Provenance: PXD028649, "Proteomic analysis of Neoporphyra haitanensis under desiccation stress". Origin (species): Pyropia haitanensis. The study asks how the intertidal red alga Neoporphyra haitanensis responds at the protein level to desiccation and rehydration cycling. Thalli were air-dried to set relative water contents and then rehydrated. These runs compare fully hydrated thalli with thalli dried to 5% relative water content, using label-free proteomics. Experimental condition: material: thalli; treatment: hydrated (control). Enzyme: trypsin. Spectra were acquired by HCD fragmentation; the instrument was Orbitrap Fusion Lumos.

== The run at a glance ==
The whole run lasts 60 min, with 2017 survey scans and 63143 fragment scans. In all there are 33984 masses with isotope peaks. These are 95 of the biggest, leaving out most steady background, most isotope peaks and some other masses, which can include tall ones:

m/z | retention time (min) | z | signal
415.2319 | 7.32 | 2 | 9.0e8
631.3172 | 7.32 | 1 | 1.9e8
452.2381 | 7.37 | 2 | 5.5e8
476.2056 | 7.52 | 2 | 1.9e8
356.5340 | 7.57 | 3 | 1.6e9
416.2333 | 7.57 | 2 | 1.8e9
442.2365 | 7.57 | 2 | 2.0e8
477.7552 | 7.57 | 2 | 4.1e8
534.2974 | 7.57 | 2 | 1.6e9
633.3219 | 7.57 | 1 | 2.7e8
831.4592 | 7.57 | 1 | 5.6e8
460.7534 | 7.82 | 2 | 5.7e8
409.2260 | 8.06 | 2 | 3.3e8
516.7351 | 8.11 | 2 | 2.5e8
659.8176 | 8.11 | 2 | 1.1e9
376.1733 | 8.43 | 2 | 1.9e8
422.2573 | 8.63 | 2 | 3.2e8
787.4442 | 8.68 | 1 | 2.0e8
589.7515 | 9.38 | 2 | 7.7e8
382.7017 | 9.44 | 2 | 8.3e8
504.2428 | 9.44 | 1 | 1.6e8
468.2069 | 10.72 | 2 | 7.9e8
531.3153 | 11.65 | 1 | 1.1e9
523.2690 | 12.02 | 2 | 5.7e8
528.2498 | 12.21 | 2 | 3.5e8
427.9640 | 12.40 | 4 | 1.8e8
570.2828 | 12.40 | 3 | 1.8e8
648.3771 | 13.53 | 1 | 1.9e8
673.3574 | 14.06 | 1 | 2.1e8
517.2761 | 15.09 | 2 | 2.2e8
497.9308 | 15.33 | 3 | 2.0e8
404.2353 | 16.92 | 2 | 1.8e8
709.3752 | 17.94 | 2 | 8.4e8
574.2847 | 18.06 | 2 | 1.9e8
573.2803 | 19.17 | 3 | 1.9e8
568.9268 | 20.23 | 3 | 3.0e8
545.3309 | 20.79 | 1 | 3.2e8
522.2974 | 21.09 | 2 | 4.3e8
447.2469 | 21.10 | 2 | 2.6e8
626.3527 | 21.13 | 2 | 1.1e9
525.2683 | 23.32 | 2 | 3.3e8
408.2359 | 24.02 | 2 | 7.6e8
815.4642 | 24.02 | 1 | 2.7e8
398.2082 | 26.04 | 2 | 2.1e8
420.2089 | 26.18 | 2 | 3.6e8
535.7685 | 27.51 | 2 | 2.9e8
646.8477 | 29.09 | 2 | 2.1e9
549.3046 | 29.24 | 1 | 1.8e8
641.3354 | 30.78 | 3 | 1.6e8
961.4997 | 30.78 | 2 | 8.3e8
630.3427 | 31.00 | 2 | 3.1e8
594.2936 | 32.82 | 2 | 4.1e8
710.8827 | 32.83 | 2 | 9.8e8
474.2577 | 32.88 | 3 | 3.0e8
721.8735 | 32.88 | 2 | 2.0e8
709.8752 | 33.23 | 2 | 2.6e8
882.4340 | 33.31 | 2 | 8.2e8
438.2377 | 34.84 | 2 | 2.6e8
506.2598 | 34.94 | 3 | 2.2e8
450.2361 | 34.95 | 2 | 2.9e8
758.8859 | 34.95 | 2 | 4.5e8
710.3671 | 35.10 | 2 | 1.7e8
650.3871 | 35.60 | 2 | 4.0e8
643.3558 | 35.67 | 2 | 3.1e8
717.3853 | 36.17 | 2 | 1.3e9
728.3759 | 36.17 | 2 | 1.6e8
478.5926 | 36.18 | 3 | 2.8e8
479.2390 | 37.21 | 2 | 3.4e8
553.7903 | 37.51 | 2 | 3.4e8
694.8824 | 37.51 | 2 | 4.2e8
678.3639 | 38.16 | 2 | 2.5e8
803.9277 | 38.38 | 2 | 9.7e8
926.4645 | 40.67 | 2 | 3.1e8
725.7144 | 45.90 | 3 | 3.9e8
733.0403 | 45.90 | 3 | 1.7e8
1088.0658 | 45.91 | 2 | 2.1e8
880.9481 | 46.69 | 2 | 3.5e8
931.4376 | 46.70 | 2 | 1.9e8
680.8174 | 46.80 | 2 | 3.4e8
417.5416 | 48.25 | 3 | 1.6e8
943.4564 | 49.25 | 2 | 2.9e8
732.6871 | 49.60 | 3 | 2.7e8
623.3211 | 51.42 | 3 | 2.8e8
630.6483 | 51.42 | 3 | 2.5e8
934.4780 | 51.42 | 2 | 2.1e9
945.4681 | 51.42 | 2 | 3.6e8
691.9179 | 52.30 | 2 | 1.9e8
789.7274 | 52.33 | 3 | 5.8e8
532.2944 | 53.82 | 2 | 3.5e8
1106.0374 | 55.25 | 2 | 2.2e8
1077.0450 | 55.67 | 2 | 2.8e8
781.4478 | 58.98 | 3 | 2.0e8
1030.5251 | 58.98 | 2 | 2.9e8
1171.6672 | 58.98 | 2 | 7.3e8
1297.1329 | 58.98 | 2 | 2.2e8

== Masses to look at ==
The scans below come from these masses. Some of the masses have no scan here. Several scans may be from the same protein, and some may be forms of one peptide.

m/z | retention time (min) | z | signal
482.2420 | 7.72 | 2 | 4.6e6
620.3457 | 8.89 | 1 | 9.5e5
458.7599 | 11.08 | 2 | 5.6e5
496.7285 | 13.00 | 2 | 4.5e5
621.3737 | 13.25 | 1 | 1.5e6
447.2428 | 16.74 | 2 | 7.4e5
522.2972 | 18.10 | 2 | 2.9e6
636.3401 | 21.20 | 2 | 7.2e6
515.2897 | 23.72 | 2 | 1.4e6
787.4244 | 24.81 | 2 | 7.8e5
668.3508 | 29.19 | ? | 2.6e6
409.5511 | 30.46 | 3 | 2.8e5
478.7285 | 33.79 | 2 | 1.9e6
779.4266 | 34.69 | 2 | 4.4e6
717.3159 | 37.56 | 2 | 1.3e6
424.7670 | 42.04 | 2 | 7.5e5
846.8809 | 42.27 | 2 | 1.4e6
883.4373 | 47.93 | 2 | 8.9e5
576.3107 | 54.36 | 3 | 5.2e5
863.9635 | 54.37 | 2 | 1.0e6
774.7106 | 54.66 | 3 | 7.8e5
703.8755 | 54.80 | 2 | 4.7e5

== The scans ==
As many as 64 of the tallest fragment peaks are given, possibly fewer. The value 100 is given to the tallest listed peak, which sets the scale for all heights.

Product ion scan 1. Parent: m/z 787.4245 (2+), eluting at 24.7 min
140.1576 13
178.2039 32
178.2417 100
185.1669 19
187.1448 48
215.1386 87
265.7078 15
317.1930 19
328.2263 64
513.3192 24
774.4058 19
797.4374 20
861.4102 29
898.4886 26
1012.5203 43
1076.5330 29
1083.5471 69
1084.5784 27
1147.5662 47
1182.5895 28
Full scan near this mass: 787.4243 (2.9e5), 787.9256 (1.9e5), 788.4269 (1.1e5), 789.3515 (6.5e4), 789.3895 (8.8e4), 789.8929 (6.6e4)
Assignment: TLLVANTSNM[Oxidation]PVAAR (secure)
Source protein: Uncharacterized protein (I4F81_012465, A0ACC3CI98, Pyropia yezoensis)
Assignments: 187.14 a2; 215.14 b2; 317.19 y3; 328.23 b3; 513.32 y5; 774.41 y7; 797.44 y8-CH4SO; 861.41 y8; 898.49 y9-CH4SO; 1012.52 y10-CH4SO; 1076.53 y10; 1147.57 y11

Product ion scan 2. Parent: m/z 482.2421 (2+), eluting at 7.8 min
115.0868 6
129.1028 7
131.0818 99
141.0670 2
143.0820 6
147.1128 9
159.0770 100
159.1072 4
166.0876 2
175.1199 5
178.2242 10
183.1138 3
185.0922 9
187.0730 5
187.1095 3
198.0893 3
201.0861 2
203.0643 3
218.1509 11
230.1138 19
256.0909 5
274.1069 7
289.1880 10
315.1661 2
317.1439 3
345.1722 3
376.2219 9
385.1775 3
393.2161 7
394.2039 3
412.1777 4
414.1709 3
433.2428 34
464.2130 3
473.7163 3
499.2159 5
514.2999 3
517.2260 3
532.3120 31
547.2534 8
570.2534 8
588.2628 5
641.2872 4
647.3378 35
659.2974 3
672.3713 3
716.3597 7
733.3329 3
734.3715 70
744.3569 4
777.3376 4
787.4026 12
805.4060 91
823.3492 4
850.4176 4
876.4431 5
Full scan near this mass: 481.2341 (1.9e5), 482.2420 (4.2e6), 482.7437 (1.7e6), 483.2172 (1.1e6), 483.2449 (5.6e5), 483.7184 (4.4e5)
Assignment: SAASDVGSAAK (secure)
Source protein: Uncharacterized protein (I4F81_003663, A0ACC3BST7, Pyropia yezoensis)
Assignments: 115.09 internal-AA-CO; 129.10 y1-H2O; 131.08 a2; 141.07 b2-H2O; 143.08 internal-AA; 147.11 y1; 159.08 b2; 218.15 y2; 230.11 b3; 289.19 y3; 315.17 y7-H2O++; 317.14 b4; 376.22 y4; 394.20 y9-H2O++; 433.24 y5; 514.30 y6-H2O; 532.31 y6; 570.25 b7-H2O; 588.26 b7; 647.34 y7; 716.36 y8-H2O; 734.37 y8; 787.40 y9-H2O; 805.41 y9; 876.44 y10

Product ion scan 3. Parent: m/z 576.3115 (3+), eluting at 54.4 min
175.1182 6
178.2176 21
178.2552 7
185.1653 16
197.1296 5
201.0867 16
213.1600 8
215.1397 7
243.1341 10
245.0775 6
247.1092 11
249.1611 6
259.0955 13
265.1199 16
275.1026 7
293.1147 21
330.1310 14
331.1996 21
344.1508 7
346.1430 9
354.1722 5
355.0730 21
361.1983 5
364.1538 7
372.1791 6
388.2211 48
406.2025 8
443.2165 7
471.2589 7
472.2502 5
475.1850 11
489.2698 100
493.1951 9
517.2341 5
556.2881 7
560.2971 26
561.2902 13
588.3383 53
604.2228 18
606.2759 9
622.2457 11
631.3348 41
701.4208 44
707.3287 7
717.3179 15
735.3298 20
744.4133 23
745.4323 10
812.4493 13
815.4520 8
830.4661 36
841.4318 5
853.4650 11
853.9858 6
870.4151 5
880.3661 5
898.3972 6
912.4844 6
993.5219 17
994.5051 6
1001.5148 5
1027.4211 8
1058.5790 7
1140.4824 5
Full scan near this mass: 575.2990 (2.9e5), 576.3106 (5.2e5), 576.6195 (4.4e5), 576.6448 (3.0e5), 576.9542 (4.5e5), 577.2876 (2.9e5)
Assignment: LVDEVLGDAALAAQWR (secure)
Source protein: Uncharacterized protein (I4F81_004510, A0ACC3BWH6, Pyropia yezoensis)
Assignments: 175.12 y1; 185.17 a2; 213.16 b2; 361.20 y2; 556.29 b5; 560.30 y4; 631.33 y5; 744.41 y6; 815.45 y7; 841.43 b8; 1001.51 y9

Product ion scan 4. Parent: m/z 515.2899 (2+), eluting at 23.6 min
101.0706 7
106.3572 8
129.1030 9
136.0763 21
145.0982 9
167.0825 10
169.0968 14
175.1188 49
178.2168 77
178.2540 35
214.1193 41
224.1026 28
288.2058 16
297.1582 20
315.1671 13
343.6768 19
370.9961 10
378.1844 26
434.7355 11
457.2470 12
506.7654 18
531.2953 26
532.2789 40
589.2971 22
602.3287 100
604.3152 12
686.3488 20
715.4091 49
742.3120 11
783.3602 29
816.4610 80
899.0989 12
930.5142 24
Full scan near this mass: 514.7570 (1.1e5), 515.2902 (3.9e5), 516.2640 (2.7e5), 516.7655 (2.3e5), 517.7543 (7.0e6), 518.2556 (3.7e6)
Assignment: VNTLANELR (secure)
Source protein: Heme oxygenase (pbsA, M9PR65, Pyropia haitanensis)
Assignments: 175.12 y1; 214.12 b2; 288.21 y2; 297.16 b3-H2O; 315.17 b3; 457.25 y8-NH3++; 506.77 prec-NH3++; 531.30 y4; 602.33 y5; 715.41 y6; 816.46 y7; 930.51 y8

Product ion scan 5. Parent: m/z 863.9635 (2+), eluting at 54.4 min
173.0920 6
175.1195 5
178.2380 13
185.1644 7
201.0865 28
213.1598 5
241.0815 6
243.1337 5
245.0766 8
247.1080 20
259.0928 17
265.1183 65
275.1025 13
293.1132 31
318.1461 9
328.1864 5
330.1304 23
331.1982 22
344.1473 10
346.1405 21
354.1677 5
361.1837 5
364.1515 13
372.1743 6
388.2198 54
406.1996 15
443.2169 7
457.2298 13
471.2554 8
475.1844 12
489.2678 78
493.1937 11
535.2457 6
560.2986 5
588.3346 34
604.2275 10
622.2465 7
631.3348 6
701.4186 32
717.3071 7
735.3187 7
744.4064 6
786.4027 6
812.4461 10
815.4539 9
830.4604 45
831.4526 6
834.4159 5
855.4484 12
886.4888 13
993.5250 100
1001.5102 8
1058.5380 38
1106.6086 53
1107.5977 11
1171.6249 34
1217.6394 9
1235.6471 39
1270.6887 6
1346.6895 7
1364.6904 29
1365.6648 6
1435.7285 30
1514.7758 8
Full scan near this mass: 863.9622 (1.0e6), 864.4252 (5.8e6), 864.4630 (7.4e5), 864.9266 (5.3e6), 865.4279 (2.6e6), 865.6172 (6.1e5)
Same neutral mass as scan 3, at another charge and at about the same time. Shared peaks include that scan's b2, y1, y4, y5, y6, y7 and y9.
Assignment: LVDEVLGDAALAAQWR (secure)
Source protein: Uncharacterized protein (I4F81_004510, A0ACC3BWH6, Pyropia yezoensis)
Assignments: 175.12 y1; 185.16 a2; 213.16 b2; 328.19 b3; 457.23 b4; 560.30 y4; 631.33 y5; 744.41 y6; 815.45 y7; 855.45 prec-NH3++; 886.49 y8; 1001.51 y9; 1058.54 y10; 1171.62 y11; 1270.69 y12; 1514.78 y14

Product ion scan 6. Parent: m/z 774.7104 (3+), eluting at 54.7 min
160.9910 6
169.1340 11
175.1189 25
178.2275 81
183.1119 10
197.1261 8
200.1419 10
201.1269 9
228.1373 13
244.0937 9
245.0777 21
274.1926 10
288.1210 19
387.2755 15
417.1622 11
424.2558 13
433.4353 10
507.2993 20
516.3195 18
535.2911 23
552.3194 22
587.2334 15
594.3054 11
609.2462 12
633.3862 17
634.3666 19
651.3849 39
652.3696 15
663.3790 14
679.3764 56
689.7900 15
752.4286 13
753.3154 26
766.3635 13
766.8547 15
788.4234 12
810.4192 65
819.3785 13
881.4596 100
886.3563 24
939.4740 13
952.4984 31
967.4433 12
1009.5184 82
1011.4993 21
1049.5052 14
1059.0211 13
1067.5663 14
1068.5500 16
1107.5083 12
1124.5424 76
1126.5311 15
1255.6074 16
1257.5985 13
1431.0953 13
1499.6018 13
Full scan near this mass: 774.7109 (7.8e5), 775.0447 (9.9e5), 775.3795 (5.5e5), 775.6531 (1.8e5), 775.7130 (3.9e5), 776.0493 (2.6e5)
Assignment: QVAGPVVTADEMDGAAMYELVR (secure)
Source protein: Uncharacterized protein (I4F81_012465, A0ACC3CI98, Pyropia yezoensis)
Assignments: 175.12 y1; 200.14 a2; 228.14 b2; 244.09 internal-DGA; 245.08 internal-DE; 274.19 y2; 288.12 internal-TAD; 387.28 y3; 417.16 internal-TADE; 516.32 y4; 535.29 b6-NH3; 552.32 b6; 633.39 b7-H2O; 634.37 b7-NH3; 651.38 b7; 679.38 y5; 752.43 b8; 810.42 y6; 881.46 y7; 952.50 y8; 1009.52 y9; 1049.51 b11-H2O; 1107.51 y10-NH3; 1124.54 y10; 1255.61 y11

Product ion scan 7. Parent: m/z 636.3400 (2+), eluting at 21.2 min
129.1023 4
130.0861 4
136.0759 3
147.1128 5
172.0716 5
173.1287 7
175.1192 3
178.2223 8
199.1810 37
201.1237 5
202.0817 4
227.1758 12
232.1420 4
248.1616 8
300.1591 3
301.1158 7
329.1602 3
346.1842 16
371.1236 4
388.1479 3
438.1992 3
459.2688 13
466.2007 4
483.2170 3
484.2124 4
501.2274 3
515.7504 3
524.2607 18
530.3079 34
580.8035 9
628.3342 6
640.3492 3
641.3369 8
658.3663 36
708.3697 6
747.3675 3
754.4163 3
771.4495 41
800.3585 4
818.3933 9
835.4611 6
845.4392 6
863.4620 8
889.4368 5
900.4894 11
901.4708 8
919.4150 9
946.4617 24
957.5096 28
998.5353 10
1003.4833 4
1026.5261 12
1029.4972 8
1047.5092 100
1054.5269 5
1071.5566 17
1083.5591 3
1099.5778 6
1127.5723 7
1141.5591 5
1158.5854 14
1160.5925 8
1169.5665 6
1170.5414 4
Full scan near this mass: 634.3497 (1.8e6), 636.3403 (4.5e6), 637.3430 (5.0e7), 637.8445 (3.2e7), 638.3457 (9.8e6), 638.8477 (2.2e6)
Assignment: not identified

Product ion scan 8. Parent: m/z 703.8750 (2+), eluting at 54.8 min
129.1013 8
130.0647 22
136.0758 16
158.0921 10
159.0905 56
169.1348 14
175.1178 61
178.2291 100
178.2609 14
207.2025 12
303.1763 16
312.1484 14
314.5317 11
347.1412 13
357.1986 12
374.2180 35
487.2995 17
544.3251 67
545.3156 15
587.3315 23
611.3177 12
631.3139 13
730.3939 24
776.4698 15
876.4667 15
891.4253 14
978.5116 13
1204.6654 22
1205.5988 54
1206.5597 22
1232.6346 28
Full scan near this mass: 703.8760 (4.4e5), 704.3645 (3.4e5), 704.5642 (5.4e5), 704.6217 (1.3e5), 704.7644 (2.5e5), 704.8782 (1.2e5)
Assignment: not identified

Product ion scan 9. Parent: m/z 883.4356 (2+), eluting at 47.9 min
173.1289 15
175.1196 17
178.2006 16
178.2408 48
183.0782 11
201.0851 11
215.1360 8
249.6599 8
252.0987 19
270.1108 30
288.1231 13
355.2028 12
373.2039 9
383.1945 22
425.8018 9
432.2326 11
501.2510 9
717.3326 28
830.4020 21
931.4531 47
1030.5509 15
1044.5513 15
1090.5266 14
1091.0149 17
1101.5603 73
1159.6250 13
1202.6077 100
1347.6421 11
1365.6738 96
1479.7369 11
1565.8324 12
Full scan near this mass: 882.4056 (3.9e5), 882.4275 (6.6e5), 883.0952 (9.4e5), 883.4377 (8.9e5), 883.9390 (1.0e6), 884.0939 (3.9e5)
Assignment: EASIYTGITISEYYR (secure)
Source protein: Uncharacterized protein (I4F81_012465, A0ACC3CI98, Pyropia yezoensis)
Assignments: 175.12 y1; 183.08 b2-H2O; 201.09 b2; 270.11 b3-H2O; 288.12 b3; 383.19 b4-H2O; 501.25 y3; 717.33 y5; 830.40 y6; 931.45 y7; 1044.55 y8; 1101.56 y9; 1202.61 y10; 1347.64 y11-H2O; 1365.67 y11

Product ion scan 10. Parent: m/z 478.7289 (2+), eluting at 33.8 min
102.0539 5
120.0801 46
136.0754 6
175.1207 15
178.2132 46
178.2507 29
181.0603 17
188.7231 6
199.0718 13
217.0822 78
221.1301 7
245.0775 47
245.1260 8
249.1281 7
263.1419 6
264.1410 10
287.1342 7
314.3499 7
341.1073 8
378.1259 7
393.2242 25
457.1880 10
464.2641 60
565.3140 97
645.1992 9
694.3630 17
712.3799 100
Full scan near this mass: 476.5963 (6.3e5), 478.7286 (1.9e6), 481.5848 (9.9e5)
Assignment: DEFTAAFR (secure)
Source protein: Uncharacterized protein (I4F81_012465, A0ACC3CI98, Pyropia yezoensis)
Assignments: 102.05 imm E; 120.08 imm F; 175.12 y1; 217.08 a2; 245.08 b2; 393.22 y3; 464.26 y4; 565.31 y5; 694.36 y6-H2O; 712.38 y6

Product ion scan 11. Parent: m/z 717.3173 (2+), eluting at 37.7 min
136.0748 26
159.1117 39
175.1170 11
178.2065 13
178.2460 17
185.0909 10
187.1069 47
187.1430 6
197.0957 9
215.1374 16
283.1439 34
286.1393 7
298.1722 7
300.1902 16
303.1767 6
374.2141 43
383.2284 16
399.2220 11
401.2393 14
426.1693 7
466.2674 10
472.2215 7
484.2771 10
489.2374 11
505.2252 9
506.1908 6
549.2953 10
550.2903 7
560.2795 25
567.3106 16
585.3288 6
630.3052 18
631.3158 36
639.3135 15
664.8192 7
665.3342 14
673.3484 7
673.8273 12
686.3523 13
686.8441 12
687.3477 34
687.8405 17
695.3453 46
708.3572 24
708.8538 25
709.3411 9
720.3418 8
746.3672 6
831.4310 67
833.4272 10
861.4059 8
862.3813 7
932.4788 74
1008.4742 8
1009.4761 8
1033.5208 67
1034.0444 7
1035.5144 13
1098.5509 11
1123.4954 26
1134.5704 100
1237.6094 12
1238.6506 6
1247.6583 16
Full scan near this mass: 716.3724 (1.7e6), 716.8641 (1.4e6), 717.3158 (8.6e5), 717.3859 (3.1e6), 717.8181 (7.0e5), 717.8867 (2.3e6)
Assignment: FYDFDQIQDDK (probable)
Source protein: Heme oxygenase (pbsA, M9PR65, Pyropia haitanensis)
Assignments: 136.07 imm Y; 283.14 a2; 426.17 b3; 505.23 y4; 746.37 y6; 861.41 y7; 1008.47 y8; 1009.48 y8 iso1; 1123.50 y9
Probable second peptide in the scan: SVITTTISAADAAGR [z=2] - 187.11 b2; 303.18 y3; 374.21 y4; 401.24 b4; 560.28 y6; 631.32 y7

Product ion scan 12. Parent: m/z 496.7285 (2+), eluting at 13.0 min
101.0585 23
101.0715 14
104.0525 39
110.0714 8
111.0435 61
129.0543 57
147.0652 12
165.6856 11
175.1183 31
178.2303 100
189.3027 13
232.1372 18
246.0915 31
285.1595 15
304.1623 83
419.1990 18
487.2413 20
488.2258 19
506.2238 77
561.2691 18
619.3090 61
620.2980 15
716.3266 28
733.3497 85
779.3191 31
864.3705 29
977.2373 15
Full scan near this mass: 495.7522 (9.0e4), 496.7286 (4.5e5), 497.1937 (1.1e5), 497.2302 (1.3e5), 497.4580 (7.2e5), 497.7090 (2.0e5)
Assignment: GAMNLSDER (secure)
Source protein: Heme oxygenase (pbsA, M9PR65, Pyropia haitanensis)
Assignments: 101.07 a2; 104.05 imm M; 175.12 y1; 246.09 internal-MN; 304.16 y2; 487.24 b5; 506.22 y4; 619.31 y5; 716.33 y6-NH3; 733.35 y6

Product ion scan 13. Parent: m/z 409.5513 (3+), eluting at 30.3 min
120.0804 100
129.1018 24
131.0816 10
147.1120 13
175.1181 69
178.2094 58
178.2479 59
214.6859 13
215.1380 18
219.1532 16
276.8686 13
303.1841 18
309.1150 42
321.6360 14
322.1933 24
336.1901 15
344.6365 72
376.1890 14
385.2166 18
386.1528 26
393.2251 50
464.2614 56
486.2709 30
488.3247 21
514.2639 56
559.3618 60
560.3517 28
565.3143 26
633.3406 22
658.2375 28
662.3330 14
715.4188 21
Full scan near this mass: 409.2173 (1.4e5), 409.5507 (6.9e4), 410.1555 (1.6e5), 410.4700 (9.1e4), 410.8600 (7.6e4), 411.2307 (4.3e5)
Assignment: LRDEFTAAFR at M+1 (secure)
Source protein: Uncharacterized protein (I4F81_012465, A0ACC3CI98, Pyropia yezoensis)
Assignments: 120.08 imm F; 175.12 y1; 322.19 y2; 385.22 b3; 393.23 y3; 464.26 y4; 486.27 a4; 514.26 b4; 565.31 y5

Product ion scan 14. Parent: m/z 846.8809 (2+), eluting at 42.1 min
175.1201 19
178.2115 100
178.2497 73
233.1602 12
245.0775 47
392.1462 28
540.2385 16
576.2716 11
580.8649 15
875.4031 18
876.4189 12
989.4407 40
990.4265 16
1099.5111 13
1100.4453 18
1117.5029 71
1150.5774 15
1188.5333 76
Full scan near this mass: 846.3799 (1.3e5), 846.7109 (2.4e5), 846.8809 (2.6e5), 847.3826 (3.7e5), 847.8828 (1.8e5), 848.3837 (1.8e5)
Assignment: EDFLAQNSFTSYDR (secure)
Source protein: Uncharacterized protein (I4F81_012465, A0ACC3CI98, Pyropia yezoensis)
Assignments: 175.12 y1; 245.08 b2; 392.15 b3; 540.24 y4; 576.27 b5; 875.40 y7; 989.44 y8; 1117.50 y9; 1188.53 y10

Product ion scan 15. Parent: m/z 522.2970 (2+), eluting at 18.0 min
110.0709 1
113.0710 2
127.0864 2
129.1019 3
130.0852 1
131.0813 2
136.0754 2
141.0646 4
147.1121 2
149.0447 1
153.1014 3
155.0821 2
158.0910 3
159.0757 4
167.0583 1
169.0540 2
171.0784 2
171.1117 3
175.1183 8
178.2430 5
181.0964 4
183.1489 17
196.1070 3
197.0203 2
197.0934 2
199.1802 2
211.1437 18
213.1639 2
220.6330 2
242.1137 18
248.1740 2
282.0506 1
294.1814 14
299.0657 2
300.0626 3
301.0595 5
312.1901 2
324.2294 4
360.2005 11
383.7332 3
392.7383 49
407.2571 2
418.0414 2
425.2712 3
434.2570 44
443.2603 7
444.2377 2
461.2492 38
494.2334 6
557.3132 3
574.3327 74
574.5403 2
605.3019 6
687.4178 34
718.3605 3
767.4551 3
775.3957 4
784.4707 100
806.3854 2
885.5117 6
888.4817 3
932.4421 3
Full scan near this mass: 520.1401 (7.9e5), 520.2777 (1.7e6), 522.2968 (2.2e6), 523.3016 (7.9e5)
Assignment: ASTPLLTGQR (secure)
Source protein: Uncharacterized protein (I4F81_012465, A0ACC3CI98, Pyropia yezoensis)
Assignments: 131.08 a2; 141.06 b2-H2O; 158.09 y1-NH3; 159.08 b2; 175.12 y1; 183.15 internal-PL-CO; 211.14 internal-PL; 242.11 b3-H2O; 294.18 internal-TPL-H2O; 312.19 internal-TPL; 324.23 internal-PLL; 360.20 y3; 383.73 y7-H2O++; 392.74 y7++; 434.26 y8-H2O++; 443.26 y8++; 461.25 y4; 557.31 y5-NH3; 574.33 y5; 687.42 y6; 784.47 y7; 885.51 y8

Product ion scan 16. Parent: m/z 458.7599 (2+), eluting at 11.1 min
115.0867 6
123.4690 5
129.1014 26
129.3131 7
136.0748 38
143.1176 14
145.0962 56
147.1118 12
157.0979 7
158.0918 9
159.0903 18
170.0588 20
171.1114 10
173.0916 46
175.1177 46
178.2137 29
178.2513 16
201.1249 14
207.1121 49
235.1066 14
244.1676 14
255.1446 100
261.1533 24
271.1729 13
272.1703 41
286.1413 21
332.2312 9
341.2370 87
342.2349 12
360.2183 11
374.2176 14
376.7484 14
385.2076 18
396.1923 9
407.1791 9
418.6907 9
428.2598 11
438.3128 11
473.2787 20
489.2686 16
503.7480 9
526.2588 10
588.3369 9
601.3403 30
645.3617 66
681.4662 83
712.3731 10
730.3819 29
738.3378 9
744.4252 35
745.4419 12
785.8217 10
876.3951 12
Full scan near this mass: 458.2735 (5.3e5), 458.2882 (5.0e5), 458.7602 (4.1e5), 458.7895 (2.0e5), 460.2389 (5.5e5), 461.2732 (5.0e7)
Assignment: TAVGVEVNK (secure)
Source protein: Uncharacterized protein (I4F81_010675, A0ACC3CDV9, Pyropia yezoensis)
Assignments: 129.10 y1-H2O; 145.10 a2; 147.11 y1; 173.09 b2; 244.17 a3; 261.15 y2; 286.14 internal-GVE; 360.22 y3; 385.21 internal-VGVE; 489.27 y4; 588.34 y5; 645.36 y6; 744.43 y7

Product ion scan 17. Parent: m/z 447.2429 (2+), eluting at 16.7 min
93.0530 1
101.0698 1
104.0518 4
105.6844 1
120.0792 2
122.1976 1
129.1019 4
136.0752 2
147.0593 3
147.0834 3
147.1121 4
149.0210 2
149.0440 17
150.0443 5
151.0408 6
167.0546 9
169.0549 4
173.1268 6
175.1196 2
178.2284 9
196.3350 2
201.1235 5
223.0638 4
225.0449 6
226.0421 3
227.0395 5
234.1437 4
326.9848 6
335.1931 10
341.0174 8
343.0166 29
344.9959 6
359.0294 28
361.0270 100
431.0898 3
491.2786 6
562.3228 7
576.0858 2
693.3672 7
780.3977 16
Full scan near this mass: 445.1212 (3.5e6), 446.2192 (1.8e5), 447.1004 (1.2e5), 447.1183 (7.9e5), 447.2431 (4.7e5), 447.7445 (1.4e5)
Assignment: ISMAGVTSK (secure)
Source protein: Uncharacterized protein (I4F81_004510, A0ACC3BWH6, Pyropia yezoensis)
Assignments: 104.05 imm M; 129.10 y1-H2O; 147.11 y1; 173.13 a2; 201.12 b2; 234.14 y2; 335.19 y3; 491.28 y5; 562.32 y6; 693.37 y7; 780.40 y8

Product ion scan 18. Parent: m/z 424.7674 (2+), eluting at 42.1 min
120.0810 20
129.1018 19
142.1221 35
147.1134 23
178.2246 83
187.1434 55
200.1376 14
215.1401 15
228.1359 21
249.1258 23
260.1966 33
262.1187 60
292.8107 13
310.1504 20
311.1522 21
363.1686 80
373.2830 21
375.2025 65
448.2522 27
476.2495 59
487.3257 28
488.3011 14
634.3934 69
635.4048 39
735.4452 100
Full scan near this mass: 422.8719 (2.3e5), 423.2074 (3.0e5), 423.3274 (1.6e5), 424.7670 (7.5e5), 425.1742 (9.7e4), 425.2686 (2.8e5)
Assignment: ITFNLIK (secure)
Source protein: Uncharacterized protein (I4F81_012465, A0ACC3CI98, Pyropia yezoensis)
Assignments: 120.08 imm F; 129.10 y1-H2O; 147.11 y1; 187.14 a2; 215.14 b2; 228.14 internal-NL; 249.13 internal-TF; 260.20 y2; 262.12 internal-FN; 363.17 internal-TFN; 373.28 y3; 375.20 internal-FNL; 476.25 b4; 487.33 y4; 634.39 y5; 735.45 y6

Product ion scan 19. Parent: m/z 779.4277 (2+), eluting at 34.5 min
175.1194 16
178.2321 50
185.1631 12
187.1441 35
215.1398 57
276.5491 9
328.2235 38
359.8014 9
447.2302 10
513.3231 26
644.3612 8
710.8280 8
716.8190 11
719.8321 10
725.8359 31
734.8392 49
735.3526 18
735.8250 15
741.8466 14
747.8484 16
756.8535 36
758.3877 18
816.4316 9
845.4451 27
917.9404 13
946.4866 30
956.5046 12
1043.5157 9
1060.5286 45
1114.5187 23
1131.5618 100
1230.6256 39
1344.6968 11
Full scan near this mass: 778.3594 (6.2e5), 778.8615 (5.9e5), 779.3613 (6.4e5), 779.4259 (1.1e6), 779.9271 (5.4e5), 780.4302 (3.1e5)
Compared with scan 1, the neutral mass is about 15.99 Da lighter. Shared peaks include that scan's b2, b3 and y5. Shifted by that mass: that scan's y10 to 1060.53, y11 to 1131.56.
Assignment: TLLVANTSNMPVAAR (secure)
Source protein: Uncharacterized protein (I4F81_012465, A0ACC3CI98, Pyropia yezoensis)
Assignments: 175.12 y1; 187.14 a2; 215.14 b2; 328.22 b3; 513.32 y5; 644.36 y6; 758.39 y7; 845.45 y8; 946.49 y9; 1060.53 y10; 1114.52 y11-NH3; 1131.56 y11; 1230.63 y12

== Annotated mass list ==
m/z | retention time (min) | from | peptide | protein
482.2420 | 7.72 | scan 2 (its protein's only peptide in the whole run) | SAASDVGSAAK | Uncharacterized protein (A0ACC3BST7) (rests on one peptide)
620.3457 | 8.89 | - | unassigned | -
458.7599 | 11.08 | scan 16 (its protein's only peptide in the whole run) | TAVGVEVNK | Uncharacterized protein (A0ACC3CDV9) (rests on one peptide)
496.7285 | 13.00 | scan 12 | GAMNLSDER | pbsA
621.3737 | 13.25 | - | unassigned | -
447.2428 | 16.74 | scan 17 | ISMAGVTSK | Uncharacterized protein (A0ACC3BWH6)
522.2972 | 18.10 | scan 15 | ASTPLLTGQR | Uncharacterized protein (A0ACC3CI98)
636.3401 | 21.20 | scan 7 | unassigned | -
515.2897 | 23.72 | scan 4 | VNTLANELR | pbsA
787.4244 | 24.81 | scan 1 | TLLVANTSNM[Oxidation]PVAAR | Uncharacterized protein (A0ACC3CI98)
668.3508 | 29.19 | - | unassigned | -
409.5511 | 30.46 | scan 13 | LRDEFTAAFR at M+1 | Uncharacterized protein (A0ACC3CI98)
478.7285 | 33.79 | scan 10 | DEFTAAFR | Uncharacterized protein (A0ACC3CI98)
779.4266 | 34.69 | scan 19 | TLLVANTSNMPVAAR | Uncharacterized protein (A0ACC3CI98)
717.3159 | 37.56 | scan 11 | FYDFDQIQDDK | pbsA
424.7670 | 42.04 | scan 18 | ITFNLIK | Uncharacterized protein (A0ACC3CI98)
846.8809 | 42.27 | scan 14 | EDFLAQNSFTSYDR | Uncharacterized protein (A0ACC3CI98)
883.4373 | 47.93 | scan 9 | EASIYTGITISEYYR | Uncharacterized protein (A0ACC3CI98)
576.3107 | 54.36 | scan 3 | LVDEVLGDAALAAQWR | Uncharacterized protein (A0ACC3BWH6)
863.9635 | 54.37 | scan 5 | LVDEVLGDAALAAQWR | Uncharacterized protein (A0ACC3BWH6)
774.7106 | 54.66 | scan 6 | QVAGPVVTADEMDGAAMYELVR | Uncharacterized protein (A0ACC3CI98)
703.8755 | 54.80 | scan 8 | unassigned | -

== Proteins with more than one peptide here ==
- Scans 1, 6, 9, 10, 13, 14, 15, 18 and 19: 8 peptides of Uncharacterized protein (I4F81_012465, A0ACC3CI98, Pyropia yezoensis). These scans cover residues 17-38, 217-226, 304-333, 512-525, 560-566 and 598-607 of its 613 residues.
- Scans 3, 5 and 17: 2 peptides of Uncharacterized protein (I4F81_004510, A0ACC3BWH6, Pyropia yezoensis). These scans cover residues 518-533 and 600-608 of its 625 residues.
- Scans 4, 11 and 12: 3 peptides of Heme oxygenase (pbsA, M9PR65, Pyropia haitanensis). These scans cover residues 2-10, 144-152 and 156-166 of its 238 residues.